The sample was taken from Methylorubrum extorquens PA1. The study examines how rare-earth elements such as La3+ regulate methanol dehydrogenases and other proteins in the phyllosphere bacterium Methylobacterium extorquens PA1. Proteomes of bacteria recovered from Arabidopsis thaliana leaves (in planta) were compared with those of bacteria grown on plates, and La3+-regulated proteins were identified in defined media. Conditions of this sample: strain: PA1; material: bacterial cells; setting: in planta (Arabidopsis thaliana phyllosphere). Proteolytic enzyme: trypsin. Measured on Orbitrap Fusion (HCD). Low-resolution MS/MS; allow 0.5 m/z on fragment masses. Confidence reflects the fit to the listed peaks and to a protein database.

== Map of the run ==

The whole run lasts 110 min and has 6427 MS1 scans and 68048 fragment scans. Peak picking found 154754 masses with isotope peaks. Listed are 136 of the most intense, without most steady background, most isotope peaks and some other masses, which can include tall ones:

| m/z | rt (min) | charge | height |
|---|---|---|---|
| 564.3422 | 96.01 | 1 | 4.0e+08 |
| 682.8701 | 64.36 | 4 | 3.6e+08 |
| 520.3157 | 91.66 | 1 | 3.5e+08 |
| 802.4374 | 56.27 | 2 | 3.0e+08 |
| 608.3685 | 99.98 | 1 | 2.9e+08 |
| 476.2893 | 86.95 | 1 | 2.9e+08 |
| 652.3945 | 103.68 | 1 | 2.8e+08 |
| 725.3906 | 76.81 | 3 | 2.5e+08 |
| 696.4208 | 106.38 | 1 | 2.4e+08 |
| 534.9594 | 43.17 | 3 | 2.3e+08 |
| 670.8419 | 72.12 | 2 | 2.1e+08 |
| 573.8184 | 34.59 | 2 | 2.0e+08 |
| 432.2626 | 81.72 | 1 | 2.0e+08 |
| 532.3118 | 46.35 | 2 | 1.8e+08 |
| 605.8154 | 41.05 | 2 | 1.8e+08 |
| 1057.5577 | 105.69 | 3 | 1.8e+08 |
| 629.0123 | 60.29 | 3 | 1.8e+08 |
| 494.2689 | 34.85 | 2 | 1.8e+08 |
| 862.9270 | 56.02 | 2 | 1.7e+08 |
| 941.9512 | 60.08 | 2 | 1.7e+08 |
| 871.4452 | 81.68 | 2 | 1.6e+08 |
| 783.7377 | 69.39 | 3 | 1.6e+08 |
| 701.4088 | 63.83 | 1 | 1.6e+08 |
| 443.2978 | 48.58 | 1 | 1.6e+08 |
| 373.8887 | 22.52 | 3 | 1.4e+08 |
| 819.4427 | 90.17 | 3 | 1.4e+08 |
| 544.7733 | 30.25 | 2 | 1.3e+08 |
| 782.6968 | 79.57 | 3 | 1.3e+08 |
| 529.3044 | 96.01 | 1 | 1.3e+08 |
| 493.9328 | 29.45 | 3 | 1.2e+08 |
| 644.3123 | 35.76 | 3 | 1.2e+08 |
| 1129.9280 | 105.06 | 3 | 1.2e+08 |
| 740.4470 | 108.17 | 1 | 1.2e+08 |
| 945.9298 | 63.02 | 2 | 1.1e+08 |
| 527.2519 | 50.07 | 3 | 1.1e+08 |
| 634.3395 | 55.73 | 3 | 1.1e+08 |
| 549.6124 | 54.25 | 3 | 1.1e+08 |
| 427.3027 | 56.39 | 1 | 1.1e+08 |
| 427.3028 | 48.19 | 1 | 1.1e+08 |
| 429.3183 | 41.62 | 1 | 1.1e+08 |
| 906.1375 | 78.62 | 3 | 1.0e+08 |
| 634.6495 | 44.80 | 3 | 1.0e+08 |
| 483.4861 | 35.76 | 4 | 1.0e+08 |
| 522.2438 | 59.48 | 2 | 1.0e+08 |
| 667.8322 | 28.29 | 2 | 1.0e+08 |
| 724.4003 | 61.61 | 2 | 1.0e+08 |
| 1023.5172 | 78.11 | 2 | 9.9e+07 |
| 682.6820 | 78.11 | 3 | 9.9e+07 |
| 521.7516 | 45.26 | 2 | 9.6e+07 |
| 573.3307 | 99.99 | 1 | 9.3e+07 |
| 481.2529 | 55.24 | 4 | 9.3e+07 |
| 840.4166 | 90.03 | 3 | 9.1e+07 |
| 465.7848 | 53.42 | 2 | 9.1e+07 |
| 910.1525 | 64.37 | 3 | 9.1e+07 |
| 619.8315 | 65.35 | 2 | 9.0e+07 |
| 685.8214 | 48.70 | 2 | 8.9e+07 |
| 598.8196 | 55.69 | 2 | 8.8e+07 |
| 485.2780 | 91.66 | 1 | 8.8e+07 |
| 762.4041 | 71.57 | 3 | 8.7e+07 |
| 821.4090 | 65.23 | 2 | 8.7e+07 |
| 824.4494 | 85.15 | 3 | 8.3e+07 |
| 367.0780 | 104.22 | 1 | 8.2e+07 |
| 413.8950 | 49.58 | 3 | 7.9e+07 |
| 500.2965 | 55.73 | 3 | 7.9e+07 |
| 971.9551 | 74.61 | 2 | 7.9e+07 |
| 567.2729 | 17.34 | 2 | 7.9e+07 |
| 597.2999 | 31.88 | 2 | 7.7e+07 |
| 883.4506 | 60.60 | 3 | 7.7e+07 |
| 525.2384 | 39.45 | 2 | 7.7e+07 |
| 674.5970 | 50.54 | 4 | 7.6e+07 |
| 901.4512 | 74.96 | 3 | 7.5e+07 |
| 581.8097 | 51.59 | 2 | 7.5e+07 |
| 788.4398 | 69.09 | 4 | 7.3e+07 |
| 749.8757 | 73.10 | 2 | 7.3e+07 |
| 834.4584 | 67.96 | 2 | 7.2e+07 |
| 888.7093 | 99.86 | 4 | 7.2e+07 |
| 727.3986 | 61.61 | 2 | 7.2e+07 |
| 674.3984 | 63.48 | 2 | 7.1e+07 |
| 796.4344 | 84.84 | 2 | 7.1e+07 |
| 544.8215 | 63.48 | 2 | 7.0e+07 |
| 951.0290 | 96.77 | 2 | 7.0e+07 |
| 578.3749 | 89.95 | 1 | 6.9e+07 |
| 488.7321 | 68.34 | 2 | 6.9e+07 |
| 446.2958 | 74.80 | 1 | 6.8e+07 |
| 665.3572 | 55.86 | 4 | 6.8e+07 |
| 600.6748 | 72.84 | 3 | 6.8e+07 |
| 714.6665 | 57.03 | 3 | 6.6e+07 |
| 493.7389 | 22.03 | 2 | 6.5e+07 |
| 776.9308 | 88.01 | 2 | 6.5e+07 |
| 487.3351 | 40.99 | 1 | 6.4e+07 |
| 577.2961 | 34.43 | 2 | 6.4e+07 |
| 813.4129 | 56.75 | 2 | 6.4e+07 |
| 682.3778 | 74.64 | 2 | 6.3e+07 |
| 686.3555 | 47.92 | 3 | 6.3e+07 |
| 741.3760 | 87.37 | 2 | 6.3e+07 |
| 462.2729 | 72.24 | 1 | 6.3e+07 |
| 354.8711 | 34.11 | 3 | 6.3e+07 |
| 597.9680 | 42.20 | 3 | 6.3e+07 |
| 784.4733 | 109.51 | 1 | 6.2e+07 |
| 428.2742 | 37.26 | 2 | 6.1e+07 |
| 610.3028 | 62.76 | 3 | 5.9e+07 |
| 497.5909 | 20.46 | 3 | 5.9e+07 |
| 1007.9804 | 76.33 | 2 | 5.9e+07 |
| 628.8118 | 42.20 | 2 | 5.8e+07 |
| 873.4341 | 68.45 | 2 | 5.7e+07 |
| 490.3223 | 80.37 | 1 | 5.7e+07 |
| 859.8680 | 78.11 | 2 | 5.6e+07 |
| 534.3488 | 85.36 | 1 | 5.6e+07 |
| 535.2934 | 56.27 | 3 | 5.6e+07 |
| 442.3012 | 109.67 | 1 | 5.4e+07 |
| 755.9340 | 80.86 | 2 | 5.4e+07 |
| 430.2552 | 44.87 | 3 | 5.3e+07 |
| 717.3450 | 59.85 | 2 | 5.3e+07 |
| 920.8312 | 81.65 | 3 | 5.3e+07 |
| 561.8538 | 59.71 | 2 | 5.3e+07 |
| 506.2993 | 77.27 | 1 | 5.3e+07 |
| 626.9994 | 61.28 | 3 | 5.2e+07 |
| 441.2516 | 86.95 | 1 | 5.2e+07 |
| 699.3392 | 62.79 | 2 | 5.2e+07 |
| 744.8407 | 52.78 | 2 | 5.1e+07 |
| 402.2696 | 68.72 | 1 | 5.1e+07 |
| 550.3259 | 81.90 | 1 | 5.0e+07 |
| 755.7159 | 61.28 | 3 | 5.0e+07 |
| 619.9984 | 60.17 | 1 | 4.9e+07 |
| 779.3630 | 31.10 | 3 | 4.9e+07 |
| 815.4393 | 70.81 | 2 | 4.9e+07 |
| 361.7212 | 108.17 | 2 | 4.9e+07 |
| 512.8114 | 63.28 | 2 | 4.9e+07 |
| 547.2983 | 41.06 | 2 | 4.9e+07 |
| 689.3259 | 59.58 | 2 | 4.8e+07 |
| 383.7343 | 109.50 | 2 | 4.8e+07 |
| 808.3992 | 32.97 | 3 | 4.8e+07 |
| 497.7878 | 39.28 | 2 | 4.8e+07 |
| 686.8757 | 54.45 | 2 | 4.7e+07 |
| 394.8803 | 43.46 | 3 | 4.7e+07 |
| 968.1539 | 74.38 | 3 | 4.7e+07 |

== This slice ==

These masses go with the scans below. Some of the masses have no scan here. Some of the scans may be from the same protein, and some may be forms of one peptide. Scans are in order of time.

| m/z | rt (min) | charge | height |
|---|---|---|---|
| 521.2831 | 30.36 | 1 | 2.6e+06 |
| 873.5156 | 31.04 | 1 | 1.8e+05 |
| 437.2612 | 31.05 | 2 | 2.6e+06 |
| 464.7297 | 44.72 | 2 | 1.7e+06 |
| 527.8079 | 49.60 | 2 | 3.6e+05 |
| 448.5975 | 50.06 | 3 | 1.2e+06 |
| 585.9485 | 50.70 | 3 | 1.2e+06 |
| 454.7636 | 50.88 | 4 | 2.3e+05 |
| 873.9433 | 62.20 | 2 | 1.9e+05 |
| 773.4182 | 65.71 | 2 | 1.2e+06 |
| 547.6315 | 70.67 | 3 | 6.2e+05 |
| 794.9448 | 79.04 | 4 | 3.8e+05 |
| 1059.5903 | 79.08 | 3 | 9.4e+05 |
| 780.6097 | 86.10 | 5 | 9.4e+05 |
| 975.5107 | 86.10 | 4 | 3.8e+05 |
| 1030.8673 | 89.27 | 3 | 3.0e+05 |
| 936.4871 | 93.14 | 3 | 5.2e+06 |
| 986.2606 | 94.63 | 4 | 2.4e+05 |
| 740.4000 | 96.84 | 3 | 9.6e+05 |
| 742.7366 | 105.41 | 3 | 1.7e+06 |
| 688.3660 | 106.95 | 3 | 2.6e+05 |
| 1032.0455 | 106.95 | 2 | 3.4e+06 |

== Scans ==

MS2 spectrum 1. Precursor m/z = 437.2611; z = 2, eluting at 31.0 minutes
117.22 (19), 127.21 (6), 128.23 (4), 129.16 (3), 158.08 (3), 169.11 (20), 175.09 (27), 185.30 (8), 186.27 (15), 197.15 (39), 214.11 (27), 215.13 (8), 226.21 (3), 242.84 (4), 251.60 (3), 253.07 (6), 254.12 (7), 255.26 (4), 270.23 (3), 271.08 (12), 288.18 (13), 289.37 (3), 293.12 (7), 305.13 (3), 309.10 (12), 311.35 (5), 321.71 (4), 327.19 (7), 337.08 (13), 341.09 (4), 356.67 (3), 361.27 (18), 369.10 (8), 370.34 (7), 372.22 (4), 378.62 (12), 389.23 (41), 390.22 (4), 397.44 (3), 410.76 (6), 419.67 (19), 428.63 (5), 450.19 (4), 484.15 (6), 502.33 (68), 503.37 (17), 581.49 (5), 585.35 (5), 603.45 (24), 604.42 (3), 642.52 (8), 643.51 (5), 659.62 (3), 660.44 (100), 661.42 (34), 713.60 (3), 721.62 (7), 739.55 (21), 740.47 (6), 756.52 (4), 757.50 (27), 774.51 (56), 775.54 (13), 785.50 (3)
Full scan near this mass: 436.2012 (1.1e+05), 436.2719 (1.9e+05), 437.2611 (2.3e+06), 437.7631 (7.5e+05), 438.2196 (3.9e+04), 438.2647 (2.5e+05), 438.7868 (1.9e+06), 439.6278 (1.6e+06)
Interpreted peaks:
- y1, 175.09
- y2, 288.18
- y3, 389.23
- y4, 502.33
- y5, 603.45
- y6, 660.44
- y7, 774.51
- b2, 214.11
- b3, 271.08
- y1-NH3, 158.08
- y2-H2O, 270.23
- y5-H2O, 585.35
- y7-H2O, 756.52
- y7-NH3, 757.50
- b2-NH3, 197.15
- b3-H2O, 253.07
- b3-NH3, 254.12
- y3 isotope, 390.22
- y4 isotope, 503.37
- y5 isotope, 604.42
- y6 isotope, 661.42
- y7 isotope, 775.54
Peptide call: VNGTLTLR (secure, 99%)
Source protein: YceI family protein (KEC54_04830, A0AAX3WHC0, Methylorubrum extorquens)

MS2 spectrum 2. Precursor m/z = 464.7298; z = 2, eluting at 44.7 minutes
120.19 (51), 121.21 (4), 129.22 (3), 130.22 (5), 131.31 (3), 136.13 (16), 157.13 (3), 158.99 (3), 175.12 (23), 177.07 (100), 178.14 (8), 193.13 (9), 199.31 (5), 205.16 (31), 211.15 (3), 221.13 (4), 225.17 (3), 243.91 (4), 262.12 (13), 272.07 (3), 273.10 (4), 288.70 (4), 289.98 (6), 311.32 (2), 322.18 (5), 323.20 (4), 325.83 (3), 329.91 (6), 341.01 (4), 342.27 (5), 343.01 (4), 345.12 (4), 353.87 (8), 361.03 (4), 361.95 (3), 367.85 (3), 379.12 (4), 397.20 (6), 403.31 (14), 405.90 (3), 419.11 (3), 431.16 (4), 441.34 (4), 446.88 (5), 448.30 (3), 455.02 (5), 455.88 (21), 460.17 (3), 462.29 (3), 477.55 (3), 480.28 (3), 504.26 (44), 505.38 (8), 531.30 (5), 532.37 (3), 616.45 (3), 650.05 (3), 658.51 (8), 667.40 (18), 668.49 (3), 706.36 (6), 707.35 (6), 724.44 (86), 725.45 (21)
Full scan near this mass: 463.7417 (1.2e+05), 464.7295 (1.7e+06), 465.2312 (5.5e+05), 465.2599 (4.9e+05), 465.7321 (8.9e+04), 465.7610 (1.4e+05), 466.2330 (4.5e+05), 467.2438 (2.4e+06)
Interpreted peaks:
- y1, 175.12
- y6, 724.44
- b2, 205.16
- b4, 419.11
- y1-H2O, 157.13
- y2-NH3, 273.10
- y6-H2O, 706.36
- y6-H2O 2+, 353.87
- a2, 177.07
- precursor-H2O 2+, 455.88
- imm(F), 120.19
- imm(Y), 136.13
- y6 isotope, 725.45
Peptide call: GFTLGYDR (outside chance, 30%)
Source protein: Trypsin-like peptidase domain-containing protein (KEC54_08130, A0AAX3WMR2, Methylorubrum extorquens), if the peptide is right

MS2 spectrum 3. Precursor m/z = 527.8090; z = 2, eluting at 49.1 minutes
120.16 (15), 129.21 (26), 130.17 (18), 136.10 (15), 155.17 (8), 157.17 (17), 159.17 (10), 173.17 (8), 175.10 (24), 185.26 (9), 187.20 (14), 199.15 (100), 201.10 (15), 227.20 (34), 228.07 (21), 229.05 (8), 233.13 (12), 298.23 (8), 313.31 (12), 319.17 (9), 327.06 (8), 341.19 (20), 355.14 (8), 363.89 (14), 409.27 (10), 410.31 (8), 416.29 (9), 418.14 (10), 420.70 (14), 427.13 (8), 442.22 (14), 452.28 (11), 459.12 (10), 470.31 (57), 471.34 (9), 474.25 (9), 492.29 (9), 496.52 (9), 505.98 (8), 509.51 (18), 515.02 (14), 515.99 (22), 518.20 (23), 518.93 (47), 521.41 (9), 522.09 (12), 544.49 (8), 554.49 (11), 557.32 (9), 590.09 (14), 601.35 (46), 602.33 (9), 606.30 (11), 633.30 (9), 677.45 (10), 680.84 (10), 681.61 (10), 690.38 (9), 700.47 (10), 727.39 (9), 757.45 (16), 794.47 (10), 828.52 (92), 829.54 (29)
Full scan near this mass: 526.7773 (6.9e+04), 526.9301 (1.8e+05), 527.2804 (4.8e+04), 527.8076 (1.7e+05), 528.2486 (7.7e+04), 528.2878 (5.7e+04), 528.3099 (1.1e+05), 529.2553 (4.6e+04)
Interpreted peaks:
- y1, 175.10
- y4, 470.31
- y5, 601.35
- y6, 700.47
- y7, 757.45
- y8, 828.52
- b2, 227.20
- b3, 298.23
- y1-H2O, 157.17
- y4-H2O, 452.28
- a2, 199.15
- precursor-H2O 2+, 518.93
- y4 isotope, 471.34
- y5 isotope, 602.33
- y8 isotope, 829.54
Peptide call: LIAGVMPPTR (secure, 99%)
Source protein: Trypsin-like peptidase domain-containing protein (KEC54_08130, A0AAX3WMR2, Methylorubrum extorquens)

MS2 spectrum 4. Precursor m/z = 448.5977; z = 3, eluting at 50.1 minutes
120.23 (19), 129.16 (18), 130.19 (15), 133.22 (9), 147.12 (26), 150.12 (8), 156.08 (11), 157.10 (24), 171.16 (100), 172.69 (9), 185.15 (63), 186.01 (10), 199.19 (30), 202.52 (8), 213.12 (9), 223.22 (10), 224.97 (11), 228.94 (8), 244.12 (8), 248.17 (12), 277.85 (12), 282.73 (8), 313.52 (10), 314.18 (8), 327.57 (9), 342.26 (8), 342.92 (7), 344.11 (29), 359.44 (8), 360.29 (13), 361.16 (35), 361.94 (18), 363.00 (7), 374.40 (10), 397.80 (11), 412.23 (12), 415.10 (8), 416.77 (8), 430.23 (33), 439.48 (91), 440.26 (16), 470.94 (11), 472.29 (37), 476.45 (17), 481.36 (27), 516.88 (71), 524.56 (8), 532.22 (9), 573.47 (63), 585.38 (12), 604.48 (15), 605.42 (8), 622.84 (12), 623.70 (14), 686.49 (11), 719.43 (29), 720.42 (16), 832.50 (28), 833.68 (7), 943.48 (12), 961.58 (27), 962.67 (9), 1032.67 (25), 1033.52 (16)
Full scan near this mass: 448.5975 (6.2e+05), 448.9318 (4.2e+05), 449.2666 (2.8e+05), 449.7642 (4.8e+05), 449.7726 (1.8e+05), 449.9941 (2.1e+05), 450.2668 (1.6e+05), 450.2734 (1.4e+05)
Interpreted peaks:
- y1, 147.12
- y2, 248.17
- y3, 361.16
- y4, 476.45
- y5, 604.48
- y6, 719.43
- y6 2+, 360.29
- y7, 832.50
- y7 2+, 416.77
- y8, 961.58
- y8 2+, 481.36
- y9, 1032.67
- y9 2+, 516.88
- y10 2+, 573.47
- y11 2+, 622.84
- b2, 199.19
- b6 2+, 313.52
- y1-H2O, 129.16
- y8-H2O 2+, 472.29
- a2, 171.16
- y6 isotope, 720.42
- y7 isotope, 833.68
- y8 isotope, 962.67
- y9 isotope, 1033.52
Peptide call: VVIAEIDKDLTK (secure, 99%)
Source protein: Host cell attachment protein (BK022_07055, A0A1S1P7E1, Methylorubrum extorquens)

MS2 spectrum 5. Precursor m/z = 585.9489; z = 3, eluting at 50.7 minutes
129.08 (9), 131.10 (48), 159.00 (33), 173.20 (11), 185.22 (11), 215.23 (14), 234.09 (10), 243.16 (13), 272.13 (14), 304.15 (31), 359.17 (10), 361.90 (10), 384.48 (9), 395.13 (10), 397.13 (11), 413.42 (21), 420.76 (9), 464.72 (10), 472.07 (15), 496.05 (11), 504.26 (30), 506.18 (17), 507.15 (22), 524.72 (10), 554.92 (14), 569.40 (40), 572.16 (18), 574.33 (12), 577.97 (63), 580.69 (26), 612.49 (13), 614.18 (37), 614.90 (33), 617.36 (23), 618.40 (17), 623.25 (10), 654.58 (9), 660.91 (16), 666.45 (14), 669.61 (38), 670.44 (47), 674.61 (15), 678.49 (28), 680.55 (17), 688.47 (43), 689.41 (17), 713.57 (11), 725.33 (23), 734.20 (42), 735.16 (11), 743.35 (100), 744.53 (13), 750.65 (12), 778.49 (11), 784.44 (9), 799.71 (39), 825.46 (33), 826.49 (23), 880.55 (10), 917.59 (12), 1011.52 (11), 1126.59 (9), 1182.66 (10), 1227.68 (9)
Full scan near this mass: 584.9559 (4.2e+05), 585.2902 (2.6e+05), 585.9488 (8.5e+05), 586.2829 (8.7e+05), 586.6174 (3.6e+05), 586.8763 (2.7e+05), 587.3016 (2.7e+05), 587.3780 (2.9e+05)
Interpreted peaks:
- y2, 304.15
- y4, 504.26
- y5, 617.36
- y6, 688.47
- y7, 825.46
- y7 2+, 413.42
- y8, 1011.52
- y8 2+, 506.18
- y9, 1126.59
- y10, 1227.68
- y10 2+, 614.18
- y11 2+, 678.49
- y13 2+, 799.71
- b3, 272.13
- y9-H2O 2+, 554.92
- a2, 131.10
- y6 isotope, 689.41
Peptide call: SAIEQTDWHAIAEER (secure, 99%)
Source protein: a variant or close relative of Host cell attachment protein (BK022_07055, A0A1S1P7E1, Methylorubrum extorquens)

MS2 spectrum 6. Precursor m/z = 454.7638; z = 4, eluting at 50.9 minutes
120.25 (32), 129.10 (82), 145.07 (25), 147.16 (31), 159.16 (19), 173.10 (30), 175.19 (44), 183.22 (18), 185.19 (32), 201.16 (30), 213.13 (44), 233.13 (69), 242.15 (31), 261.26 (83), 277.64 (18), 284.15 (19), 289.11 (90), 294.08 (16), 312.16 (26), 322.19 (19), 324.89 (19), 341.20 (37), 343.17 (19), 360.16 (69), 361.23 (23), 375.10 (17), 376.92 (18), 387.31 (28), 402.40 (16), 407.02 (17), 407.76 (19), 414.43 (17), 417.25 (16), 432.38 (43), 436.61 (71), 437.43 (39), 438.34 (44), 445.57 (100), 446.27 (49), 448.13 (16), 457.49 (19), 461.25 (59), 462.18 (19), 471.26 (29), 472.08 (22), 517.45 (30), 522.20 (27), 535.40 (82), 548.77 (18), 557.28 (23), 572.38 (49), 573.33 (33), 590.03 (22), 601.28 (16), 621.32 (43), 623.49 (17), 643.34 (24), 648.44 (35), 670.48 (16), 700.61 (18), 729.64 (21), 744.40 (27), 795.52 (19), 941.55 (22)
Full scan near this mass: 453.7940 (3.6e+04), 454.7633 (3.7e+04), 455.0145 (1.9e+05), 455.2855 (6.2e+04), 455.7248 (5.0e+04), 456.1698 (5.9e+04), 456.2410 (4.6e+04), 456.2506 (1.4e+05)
Interpreted peaks:
- y1, 175.19
- y3, 289.11
- y3 2+, 145.07
- y4, 360.16
- y5, 461.25
- y9 2+, 438.34
- b2, 242.15
- b8, 941.55
- b8 2+, 471.26
- y4-NH3, 343.17
- y4 isotope, 361.23
- y5 isotope, 462.18
Peptide call: LKKPDFIVITAETAGGR (secure, 98%)
Source protein: Trypsin-like peptidase domain-containing protein (KEC54_08130, A0AAX3WMR2, Methylorubrum extorquens)

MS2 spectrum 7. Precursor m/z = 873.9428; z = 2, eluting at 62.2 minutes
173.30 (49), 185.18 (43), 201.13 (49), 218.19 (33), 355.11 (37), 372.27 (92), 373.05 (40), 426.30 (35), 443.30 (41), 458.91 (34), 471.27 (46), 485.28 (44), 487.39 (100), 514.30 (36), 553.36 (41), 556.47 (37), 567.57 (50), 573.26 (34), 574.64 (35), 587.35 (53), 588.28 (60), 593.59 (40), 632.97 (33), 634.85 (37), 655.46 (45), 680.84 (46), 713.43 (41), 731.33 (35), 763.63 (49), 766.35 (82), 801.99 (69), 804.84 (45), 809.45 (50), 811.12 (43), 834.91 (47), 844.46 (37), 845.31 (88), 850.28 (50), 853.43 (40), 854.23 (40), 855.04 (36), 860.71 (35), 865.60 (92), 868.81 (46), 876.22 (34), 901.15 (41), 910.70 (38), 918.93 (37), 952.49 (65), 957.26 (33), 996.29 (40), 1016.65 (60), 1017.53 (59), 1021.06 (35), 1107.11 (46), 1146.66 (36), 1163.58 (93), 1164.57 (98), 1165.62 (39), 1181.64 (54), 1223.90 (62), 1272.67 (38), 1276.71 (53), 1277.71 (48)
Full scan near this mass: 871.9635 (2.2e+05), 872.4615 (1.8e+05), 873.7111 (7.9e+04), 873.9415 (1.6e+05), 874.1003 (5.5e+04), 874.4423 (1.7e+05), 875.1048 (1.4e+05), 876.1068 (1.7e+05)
Interpreted peaks:
- y4, 487.39
- y8, 844.46
- y10, 1016.65
- y11, 1163.58
- y12, 1276.71
- b2, 201.13
- b4, 372.27
- b5, 471.27
- b7, 731.33
- y12 isotope, 1277.71
Peptide call: VTGNVLFGDGGQDALQR (secure, 99%)
Source protein: Glutathione S-transferase (BK022_15835, A0A1S1P474, Methylorubrum extorquens)

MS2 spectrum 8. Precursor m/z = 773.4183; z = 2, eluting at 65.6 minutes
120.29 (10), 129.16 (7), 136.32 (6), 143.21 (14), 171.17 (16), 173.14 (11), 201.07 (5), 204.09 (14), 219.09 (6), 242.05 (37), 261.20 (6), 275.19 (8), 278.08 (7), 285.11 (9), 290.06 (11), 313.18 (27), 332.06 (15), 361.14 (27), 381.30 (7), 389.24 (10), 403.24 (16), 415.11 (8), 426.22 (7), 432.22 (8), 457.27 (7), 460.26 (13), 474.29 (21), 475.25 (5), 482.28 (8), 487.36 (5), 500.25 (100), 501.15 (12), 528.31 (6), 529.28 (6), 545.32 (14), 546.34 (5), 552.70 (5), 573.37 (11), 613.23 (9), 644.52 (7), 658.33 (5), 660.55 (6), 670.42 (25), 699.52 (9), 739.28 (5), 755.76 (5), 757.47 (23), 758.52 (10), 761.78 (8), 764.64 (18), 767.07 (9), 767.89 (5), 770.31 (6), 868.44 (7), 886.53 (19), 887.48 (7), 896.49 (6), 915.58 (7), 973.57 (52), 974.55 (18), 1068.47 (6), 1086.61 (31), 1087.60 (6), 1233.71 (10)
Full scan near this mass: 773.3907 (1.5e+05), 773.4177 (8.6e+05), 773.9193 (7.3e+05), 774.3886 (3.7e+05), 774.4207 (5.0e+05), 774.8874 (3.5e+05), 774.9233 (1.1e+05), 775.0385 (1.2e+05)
Interpreted peaks:
- y2, 204.09
- y3, 275.19
- y5, 403.24
- y6, 500.25
- y8, 670.42
- y9, 757.47
- y10, 886.53
- y11, 973.57
- y11 2+, 487.36
- y12, 1086.61
- y13, 1233.71
- b2, 171.17
- b3, 242.05
- b4, 313.18
- b5, 460.26
- b6, 573.37
- b7, 660.55
- y1-H2O, 129.16
- y6-H2O, 482.28
- y10-H2O, 868.44
- b10-H2O, 915.58
- a2, 143.21
- a5, 432.22
- a6, 545.32
- precursor-H2O 2+, 764.64
- imm(F), 120.29
- y6 isotope, 501.15
- y9 isotope, 758.52
- y10 isotope, 887.48
- y11 isotope, 974.55
- y12 isotope, 1087.60
Peptide call: AVAAFLSESGLPAGAGK (secure, 99%)
Source protein: Trypsin-like peptidase domain-containing protein (KEC54_08130, A0AAX3WMR2, Methylorubrum extorquens)

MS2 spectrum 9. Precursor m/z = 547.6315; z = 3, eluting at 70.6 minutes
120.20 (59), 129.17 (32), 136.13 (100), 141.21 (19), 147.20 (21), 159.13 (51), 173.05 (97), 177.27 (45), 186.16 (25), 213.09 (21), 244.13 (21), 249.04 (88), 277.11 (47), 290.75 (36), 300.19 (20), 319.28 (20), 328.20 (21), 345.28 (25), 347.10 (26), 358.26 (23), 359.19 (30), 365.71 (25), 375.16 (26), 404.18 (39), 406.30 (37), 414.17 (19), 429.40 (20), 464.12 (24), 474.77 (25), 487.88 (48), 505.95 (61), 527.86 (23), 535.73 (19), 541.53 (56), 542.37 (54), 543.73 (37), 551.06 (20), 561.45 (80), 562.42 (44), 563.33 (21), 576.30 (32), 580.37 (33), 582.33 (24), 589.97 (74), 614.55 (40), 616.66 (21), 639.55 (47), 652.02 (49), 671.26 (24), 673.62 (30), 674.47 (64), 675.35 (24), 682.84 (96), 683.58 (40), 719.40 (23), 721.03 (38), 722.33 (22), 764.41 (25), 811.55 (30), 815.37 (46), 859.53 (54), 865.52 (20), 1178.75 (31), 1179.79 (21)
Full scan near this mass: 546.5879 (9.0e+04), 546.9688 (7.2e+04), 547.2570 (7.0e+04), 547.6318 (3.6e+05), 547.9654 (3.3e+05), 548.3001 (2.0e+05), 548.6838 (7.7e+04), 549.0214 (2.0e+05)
Interpreted peaks:
- y5, 616.66
- y7, 859.53
- y8 2+, 487.88
- y9 2+, 561.45
- y10, 1178.75
- y10 2+, 589.97
- y11 2+, 639.55
- y12 2+, 682.84
- b2, 277.11
- a2, 249.04
- y13 2+ or b7-H2O, 764.41
- imm(F), 120.20
- imm(Y), 136.13
- imm(W), 159.13
- y10 isotope, 1179.79
Peptide call: IYSVGFDGWTVIKR (secure, 99%)
Source protein: YceI family protein (KEC54_04830, A0AAX3WHC0, Methylorubrum extorquens)

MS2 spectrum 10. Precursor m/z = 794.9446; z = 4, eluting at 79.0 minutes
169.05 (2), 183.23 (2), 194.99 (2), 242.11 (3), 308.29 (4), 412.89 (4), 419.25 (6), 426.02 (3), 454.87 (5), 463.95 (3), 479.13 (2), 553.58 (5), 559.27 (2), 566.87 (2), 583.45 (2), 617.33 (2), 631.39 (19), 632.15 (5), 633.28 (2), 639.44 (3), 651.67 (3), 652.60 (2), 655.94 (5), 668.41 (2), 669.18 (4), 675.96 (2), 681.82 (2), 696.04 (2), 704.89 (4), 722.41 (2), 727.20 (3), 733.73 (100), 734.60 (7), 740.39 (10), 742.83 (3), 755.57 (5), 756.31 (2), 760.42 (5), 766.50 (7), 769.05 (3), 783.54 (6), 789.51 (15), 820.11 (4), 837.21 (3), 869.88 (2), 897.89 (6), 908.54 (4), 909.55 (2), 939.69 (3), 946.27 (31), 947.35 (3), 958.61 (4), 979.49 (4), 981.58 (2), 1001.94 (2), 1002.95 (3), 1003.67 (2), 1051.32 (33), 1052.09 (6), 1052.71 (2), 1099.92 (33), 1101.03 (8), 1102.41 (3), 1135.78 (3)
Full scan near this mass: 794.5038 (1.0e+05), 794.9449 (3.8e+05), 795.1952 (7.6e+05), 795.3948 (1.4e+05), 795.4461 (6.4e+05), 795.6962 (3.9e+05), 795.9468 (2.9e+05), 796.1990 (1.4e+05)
Interpreted peaks:
- y20 2+, 946.27
- y20 3+, 631.39
- y22 2+, 1051.32
- y23 2+, 1099.92
- y23 3+, 733.73
- b9, 740.39
- b11, 908.54
- b12, 979.49
- a3, 242.11
- b11 isotope, 909.55
Peptide call: TPASGLAAAPAAPPLPGVQAEARPAATGLLLGGGR (probable, 90%)
Source protein: Trypsin-like peptidase domain-containing protein (KEC54_08130, A0AAX3WMR2, Methylorubrum extorquens)

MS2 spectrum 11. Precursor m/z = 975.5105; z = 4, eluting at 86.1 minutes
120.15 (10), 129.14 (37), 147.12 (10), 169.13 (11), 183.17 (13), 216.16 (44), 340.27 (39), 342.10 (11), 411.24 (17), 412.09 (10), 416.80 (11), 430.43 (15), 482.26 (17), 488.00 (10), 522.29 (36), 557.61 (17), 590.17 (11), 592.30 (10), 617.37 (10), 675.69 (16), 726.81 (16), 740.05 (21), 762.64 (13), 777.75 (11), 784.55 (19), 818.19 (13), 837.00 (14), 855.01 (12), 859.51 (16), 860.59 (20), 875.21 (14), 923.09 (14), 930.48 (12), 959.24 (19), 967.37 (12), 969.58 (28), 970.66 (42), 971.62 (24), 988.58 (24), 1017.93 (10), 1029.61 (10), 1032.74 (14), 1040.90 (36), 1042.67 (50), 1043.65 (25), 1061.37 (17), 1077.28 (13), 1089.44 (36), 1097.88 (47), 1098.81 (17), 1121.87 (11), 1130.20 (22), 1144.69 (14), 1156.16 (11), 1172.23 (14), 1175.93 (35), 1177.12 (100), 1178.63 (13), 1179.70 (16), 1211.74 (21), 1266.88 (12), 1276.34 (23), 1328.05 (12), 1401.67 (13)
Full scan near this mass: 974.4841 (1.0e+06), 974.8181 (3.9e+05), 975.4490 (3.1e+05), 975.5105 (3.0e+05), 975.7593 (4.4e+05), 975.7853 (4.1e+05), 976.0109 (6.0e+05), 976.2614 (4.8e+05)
Against scan 9, this peptide measures about 2258.14 Da heavier. Shared peaks include that scan's y7, y8 2+ and y10.
Interpreted peaks:
- y7, 859.51
- y7 2+, 430.43
- y8 2+, 488.00
- y10, 1178.63
- y18 2+, 1040.90
- y19 2+, 1097.88
- y21 2+, 1175.93
- b10, 988.58
- b11, 1089.44
- b14 2+, 740.05
- b19 2+, 959.24
- b22 2+, 1130.20
- a2, 129.14
- a3, 216.16
- imm(F), 120.15
Peptide call: GVSKPVSFDATFNQAGVNPVDKIYSVGFDGWTVIKR (probable, 90%)
Source protein: YceI family protein (KEC54_04830, A0AAX3WHC0, Methylorubrum extorquens)

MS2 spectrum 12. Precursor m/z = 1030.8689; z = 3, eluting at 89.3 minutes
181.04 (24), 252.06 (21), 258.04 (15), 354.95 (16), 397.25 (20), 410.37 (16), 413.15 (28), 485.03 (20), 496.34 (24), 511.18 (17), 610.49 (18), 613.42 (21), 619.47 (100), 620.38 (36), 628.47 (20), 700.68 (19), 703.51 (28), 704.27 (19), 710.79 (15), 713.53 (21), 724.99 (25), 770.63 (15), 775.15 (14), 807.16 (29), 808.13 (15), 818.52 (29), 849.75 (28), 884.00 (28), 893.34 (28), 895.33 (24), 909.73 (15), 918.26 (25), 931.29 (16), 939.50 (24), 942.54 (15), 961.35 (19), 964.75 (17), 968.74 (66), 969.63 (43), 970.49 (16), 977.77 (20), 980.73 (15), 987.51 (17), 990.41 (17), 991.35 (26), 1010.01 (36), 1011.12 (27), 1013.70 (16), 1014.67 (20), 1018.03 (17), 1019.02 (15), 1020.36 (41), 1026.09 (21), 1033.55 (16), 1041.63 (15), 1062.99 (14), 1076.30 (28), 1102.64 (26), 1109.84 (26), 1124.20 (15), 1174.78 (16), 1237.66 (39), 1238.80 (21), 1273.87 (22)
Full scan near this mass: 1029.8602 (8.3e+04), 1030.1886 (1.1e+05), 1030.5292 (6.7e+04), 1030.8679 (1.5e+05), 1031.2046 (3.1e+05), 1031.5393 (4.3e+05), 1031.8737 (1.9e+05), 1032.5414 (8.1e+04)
Interpreted peaks:
- y6, 628.47
- y10, 968.74
- y10 2+, 485.03
- y13, 1237.66
- y13 2+, 619.47
- y15 2+, 703.51
- y19 2+, 909.73
- b4, 397.25
- b5, 496.34
- b9, 942.54
- b12 or b26-H2O 2+, 1273.87
- y10 isotope, 969.63
- y13 isotope, 1238.80
Peptide call: LVIAVANNFSPFPEDAPAPTAPTAATGPTPR (probable, 90%)
Source protein: Trypsin-like peptidase domain-containing protein (KEC54_08130, A0AAX3WMR2, Methylorubrum extorquens)

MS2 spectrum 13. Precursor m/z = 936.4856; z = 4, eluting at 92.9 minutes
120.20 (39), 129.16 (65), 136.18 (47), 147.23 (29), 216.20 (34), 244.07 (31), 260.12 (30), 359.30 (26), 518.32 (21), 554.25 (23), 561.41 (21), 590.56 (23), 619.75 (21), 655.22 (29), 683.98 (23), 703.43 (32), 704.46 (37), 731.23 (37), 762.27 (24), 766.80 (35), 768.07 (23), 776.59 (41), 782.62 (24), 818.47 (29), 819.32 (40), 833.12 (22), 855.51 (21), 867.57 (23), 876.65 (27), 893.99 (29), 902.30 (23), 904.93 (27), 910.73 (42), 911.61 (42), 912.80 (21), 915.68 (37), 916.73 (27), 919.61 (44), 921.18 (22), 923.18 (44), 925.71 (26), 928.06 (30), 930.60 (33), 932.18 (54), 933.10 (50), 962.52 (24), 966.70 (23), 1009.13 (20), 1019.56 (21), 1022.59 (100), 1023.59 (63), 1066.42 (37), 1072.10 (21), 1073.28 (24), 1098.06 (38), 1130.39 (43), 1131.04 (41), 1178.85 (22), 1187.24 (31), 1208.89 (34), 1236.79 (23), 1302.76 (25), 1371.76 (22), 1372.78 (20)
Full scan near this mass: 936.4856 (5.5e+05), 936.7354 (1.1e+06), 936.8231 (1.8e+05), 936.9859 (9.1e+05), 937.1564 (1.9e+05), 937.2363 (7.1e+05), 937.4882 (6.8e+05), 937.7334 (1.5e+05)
Against scan 11, this peptide measures about 156.10 Da lighter. Shared peaks include that scan's b22 2+. Moved by the same mass, divided by the ion's charge: that scan's y7 to 703.43 (y6 here), y10 to 1022.59 (y9 here), y18 2+ to 962.52 (y17 2+ here), y19 2+ to 1019.56 (y18 2+ here), y21 2+ to 1098.06 (y20 2+ here).
Interpreted peaks:
- y1, 147.23
- y2, 260.12
- y3, 359.30
- y6, 703.43
- y7, 818.47
- y9, 1022.59
- y10 2+, 561.41
- y11, 1208.89
- y12, 1371.76
- y17 2+, 962.52
- y18 2+, 1019.56
- y20 2+, 1098.06
- y25 3+, 919.61
- b3, 244.07
- b7, 655.22
- b12, 1236.79
- b18 2+, 910.73
- b21 2+, 1066.42
- b22 2+, 1130.39
- b25-H2O 2+, 1302.76
- a3, 216.20
- a2 or y1-H2O, 129.16
- precursor-H2O 4+, 932.18
- imm(F), 120.20
- imm(Y), 136.18
- y9 isotope, 1023.59
- y12 isotope, 1372.78
Peptide call: GVSKPVSFDATFNQAGVNPVDKIYSVGFDGWTVIK (secure, 99%)
Source protein: YceI family protein (KEC54_04830, A0AAX3WHC0, Methylorubrum extorquens)

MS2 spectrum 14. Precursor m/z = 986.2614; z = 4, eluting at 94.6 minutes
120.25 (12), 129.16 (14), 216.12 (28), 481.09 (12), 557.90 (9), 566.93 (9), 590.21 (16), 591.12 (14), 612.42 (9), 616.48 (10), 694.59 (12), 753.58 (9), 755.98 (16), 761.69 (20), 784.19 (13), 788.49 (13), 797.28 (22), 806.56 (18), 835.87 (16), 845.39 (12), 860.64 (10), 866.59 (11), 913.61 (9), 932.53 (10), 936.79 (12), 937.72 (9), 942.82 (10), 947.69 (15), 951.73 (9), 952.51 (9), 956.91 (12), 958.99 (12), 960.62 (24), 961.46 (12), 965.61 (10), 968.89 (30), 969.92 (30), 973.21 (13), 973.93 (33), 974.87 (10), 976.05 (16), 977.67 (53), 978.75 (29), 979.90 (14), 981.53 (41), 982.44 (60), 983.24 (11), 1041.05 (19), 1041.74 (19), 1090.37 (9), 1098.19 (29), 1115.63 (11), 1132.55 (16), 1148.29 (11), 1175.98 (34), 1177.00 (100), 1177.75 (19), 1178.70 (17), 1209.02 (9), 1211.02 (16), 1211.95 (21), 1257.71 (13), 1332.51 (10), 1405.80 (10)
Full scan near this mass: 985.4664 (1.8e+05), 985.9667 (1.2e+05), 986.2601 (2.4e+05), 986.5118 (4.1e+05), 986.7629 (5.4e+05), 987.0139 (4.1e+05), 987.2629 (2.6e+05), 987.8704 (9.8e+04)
Interpreted peaks: nothing assigned
Peptide call: not identified

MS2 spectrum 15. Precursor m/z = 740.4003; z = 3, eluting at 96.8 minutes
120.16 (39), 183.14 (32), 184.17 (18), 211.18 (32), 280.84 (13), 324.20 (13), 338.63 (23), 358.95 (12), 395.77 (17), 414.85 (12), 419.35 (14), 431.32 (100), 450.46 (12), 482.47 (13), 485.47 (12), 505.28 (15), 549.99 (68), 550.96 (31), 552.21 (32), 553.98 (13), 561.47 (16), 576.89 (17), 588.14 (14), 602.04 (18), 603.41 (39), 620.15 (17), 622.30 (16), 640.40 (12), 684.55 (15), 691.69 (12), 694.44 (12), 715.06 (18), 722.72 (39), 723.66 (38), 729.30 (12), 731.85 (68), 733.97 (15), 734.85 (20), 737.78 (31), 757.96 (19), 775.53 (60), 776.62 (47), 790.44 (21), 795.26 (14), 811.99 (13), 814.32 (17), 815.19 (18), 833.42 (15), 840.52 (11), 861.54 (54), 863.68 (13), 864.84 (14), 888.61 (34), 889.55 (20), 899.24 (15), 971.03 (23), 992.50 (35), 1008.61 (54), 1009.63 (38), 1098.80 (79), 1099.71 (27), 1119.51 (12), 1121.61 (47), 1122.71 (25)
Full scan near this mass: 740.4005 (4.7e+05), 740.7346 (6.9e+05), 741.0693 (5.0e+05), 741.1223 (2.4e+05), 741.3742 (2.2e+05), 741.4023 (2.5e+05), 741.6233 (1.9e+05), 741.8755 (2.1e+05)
Interpreted peaks:
- y5, 603.41
- y7, 775.53
- y8, 888.61
- y10, 1098.80
- y10 2+, 549.99
- b7, 790.44
- b7 2+, 395.77
- b8, 861.54
- b8 2+, 431.32
- b9, 1008.61
- b10, 1121.61
- b10 2+, 561.47
- precursor-H2O 3+, 734.85
- imm(F), 120.16
- y8 isotope, 889.55
- b9 isotope, 1009.63
- y10 isotope, 1099.71
- b10 isotope, 1122.71
Peptide call: RSEFGVNAFLPLLGDEVSLR (probable, 90%)
Source protein: YceI family protein (KEC54_04830, A0AAX3WHC0, Methylorubrum extorquens)

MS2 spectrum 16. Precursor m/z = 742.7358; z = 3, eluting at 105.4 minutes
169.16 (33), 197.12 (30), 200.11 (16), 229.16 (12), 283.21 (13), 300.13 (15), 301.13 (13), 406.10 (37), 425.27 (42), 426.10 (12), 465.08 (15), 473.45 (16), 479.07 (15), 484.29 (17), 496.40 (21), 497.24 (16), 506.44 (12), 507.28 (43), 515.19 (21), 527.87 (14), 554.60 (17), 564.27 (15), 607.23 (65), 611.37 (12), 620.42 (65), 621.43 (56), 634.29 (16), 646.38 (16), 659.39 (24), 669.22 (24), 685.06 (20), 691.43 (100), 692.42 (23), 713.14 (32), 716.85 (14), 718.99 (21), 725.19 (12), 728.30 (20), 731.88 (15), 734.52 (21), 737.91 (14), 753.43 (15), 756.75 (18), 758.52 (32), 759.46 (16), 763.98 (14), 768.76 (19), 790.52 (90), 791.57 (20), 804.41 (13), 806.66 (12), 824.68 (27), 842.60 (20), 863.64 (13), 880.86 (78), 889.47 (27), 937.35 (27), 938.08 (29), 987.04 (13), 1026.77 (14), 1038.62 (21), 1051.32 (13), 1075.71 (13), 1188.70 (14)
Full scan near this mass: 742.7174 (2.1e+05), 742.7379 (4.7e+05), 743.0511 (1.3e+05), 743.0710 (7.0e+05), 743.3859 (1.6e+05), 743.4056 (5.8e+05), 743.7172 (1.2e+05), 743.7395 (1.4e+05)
Interpreted peaks:
- y3, 406.10
- y4, 507.28
- y5, 620.42
- y6, 691.43
- y7, 790.52
- y8, 889.47
- y10, 1075.71
- y11, 1188.70
- y15 2+, 763.98
- b3, 200.11
- b6, 515.19
- b11, 842.60
- b13, 1038.62
- b17 2+, 718.99
- b18 2+, 768.76
- b23 2+, 1026.77
- y2-NH3, 229.16
- b4-H2O, 283.21
- b8-H2O, 611.37
- b10-H2O, 753.43
- y6 isotope, 692.42
- y7 isotope, 791.57
Peptide call: GAATTLGGAAAPVLDAVVAITC(+57.02)AR (secure, 99%)
Source protein: Trypsin-like peptidase domain-containing protein (KEC54_08130, A0AAX3WMR2, Methylorubrum extorquens)

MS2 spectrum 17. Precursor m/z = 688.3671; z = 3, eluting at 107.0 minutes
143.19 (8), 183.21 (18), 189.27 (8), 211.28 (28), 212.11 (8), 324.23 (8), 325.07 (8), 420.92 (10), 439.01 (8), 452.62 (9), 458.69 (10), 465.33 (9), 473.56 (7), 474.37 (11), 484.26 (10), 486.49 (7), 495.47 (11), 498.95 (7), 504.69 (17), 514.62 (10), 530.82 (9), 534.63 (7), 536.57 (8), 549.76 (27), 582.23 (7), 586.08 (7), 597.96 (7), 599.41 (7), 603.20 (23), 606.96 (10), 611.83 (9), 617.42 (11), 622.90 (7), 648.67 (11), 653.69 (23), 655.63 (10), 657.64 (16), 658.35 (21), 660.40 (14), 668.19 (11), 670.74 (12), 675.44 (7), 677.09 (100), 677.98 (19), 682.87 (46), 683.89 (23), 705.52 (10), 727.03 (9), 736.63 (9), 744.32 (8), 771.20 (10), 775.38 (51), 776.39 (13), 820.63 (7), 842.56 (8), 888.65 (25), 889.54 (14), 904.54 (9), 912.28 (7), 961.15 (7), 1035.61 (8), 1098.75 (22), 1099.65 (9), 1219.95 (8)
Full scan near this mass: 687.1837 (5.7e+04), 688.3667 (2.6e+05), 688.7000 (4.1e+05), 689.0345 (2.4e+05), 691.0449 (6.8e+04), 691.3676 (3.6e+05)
Against scan 15, the neutral mass is about 156.10 Da lighter. The peaks in common include that scan's y5, y7, y10 and y10 2+. Moved by the same mass: that scan's b8 to 705.52 (b7 here).
Interpreted peaks:
- y4, 474.37
- y5, 603.20
- y7, 775.38
- y10, 1098.75
- y10 2+, 549.76
- b7, 705.52
- a2, 189.27
- y8 or b17 2+, 888.65
- y7 isotope, 776.39
- y10 isotope, 1099.65
Peptide call: SEFGVNAFLPLLGDEVSLR (probable, 90%)
Source protein: YceI family protein (KEC54_04830, A0AAX3WHC0, Methylorubrum extorquens)

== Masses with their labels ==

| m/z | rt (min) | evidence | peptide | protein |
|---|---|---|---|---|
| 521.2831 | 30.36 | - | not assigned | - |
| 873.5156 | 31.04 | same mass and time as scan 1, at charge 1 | VNGTLTLR | YceI family protein (A0AAX3WHC0) |
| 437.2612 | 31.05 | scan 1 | VNGTLTLR | YceI family protein (A0AAX3WHC0) |
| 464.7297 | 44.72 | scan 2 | GFTLGYDR (only a guess) | Trypsin-like peptidase domain-containing protein (A0AAX3WMR2), if the peptide is right |
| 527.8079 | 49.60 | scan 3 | LIAGVMPPTR | Trypsin-like peptidase domain-containing protein (A0AAX3WMR2) |
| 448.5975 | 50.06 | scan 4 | VVIAEIDKDLTK | Host cell attachment protein (A0A1S1P7E1) |
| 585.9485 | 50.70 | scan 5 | SAIEQTDWHAIAEER | a variant or close relative of Host cell attachment protein (A0A1S1P7E1) |
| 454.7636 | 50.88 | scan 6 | LKKPDFIVITAETAGGR | Trypsin-like peptidase domain-containing protein (A0AAX3WMR2) |
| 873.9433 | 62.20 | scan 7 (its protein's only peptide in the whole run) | VTGNVLFGDGGQDALQR | Glutathione S-transferase (A0A1S1P474) (rests on one peptide) |
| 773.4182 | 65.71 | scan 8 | AVAAFLSESGLPAGAGK | Trypsin-like peptidase domain-containing protein (A0AAX3WMR2) |
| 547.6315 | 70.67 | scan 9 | IYSVGFDGWTVIKR | YceI family protein (A0AAX3WHC0) |
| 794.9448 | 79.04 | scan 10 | TPASGLAAAPAAPPLPGVQAEARPAATGLLLGGGR | Trypsin-like peptidase domain-containing protein (A0AAX3WMR2) |
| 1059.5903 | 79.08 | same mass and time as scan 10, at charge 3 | TPASGLAAAPAAPPLPGVQAEARPAATGLLLGGGR | Trypsin-like peptidase domain-containing protein (A0AAX3WMR2) |
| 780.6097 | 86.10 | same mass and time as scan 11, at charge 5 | GVSKPVSFDATFNQAGVNPVDKIYSVGFDGWTVIKR | YceI family protein (A0AAX3WHC0) |
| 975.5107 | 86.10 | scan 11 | GVSKPVSFDATFNQAGVNPVDKIYSVGFDGWTVIKR | YceI family protein (A0AAX3WHC0) |
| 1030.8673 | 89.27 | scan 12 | LVIAVANNFSPFPEDAPAPTAPTAATGPTPR | Trypsin-like peptidase domain-containing protein (A0AAX3WMR2) |
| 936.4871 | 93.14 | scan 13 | GVSKPVSFDATFNQAGVNPVDKIYSVGFDGWTVIK | YceI family protein (A0AAX3WHC0) |
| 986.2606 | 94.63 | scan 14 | not assigned | - |
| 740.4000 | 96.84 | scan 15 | RSEFGVNAFLPLLGDEVSLR | YceI family protein (A0AAX3WHC0) |
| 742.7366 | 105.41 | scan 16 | GAATTLGGAAAPVLDAVVAITC(+57.02)AR | Trypsin-like peptidase domain-containing protein (A0AAX3WMR2) |
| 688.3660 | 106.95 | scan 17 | SEFGVNAFLPLLGDEVSLR | YceI family protein (A0AAX3WHC0) |
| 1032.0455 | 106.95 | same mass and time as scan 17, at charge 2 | SEFGVNAFLPLLGDEVSLR | YceI family protein (A0AAX3WHC0) |

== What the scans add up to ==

- Scans 1, 9, 11, 13, 15 and 17: 6 peptides of YceI family protein (KEC54_04830, A0AAX3WHC0, Methylorubrum extorquens). These scans cover residues 143-205 of its 213 residues.
- Scans 3, 6, 8, 10, 12 and 16: 6 peptides of Trypsin-like peptidase domain-containing protein (KEC54_08130, A0AAX3WMR2, Methylorubrum extorquens). These scans cover residues 200-216, 246-311, 426-435, 443-459 and 468-491 of its 491 residues. Scan 2 may belong here too.
- Scans 4 and 5: 2 peptides of Host cell attachment protein (BK022_07055, A0A1S1P7E1, Methylorubrum extorquens) or of its close relatives.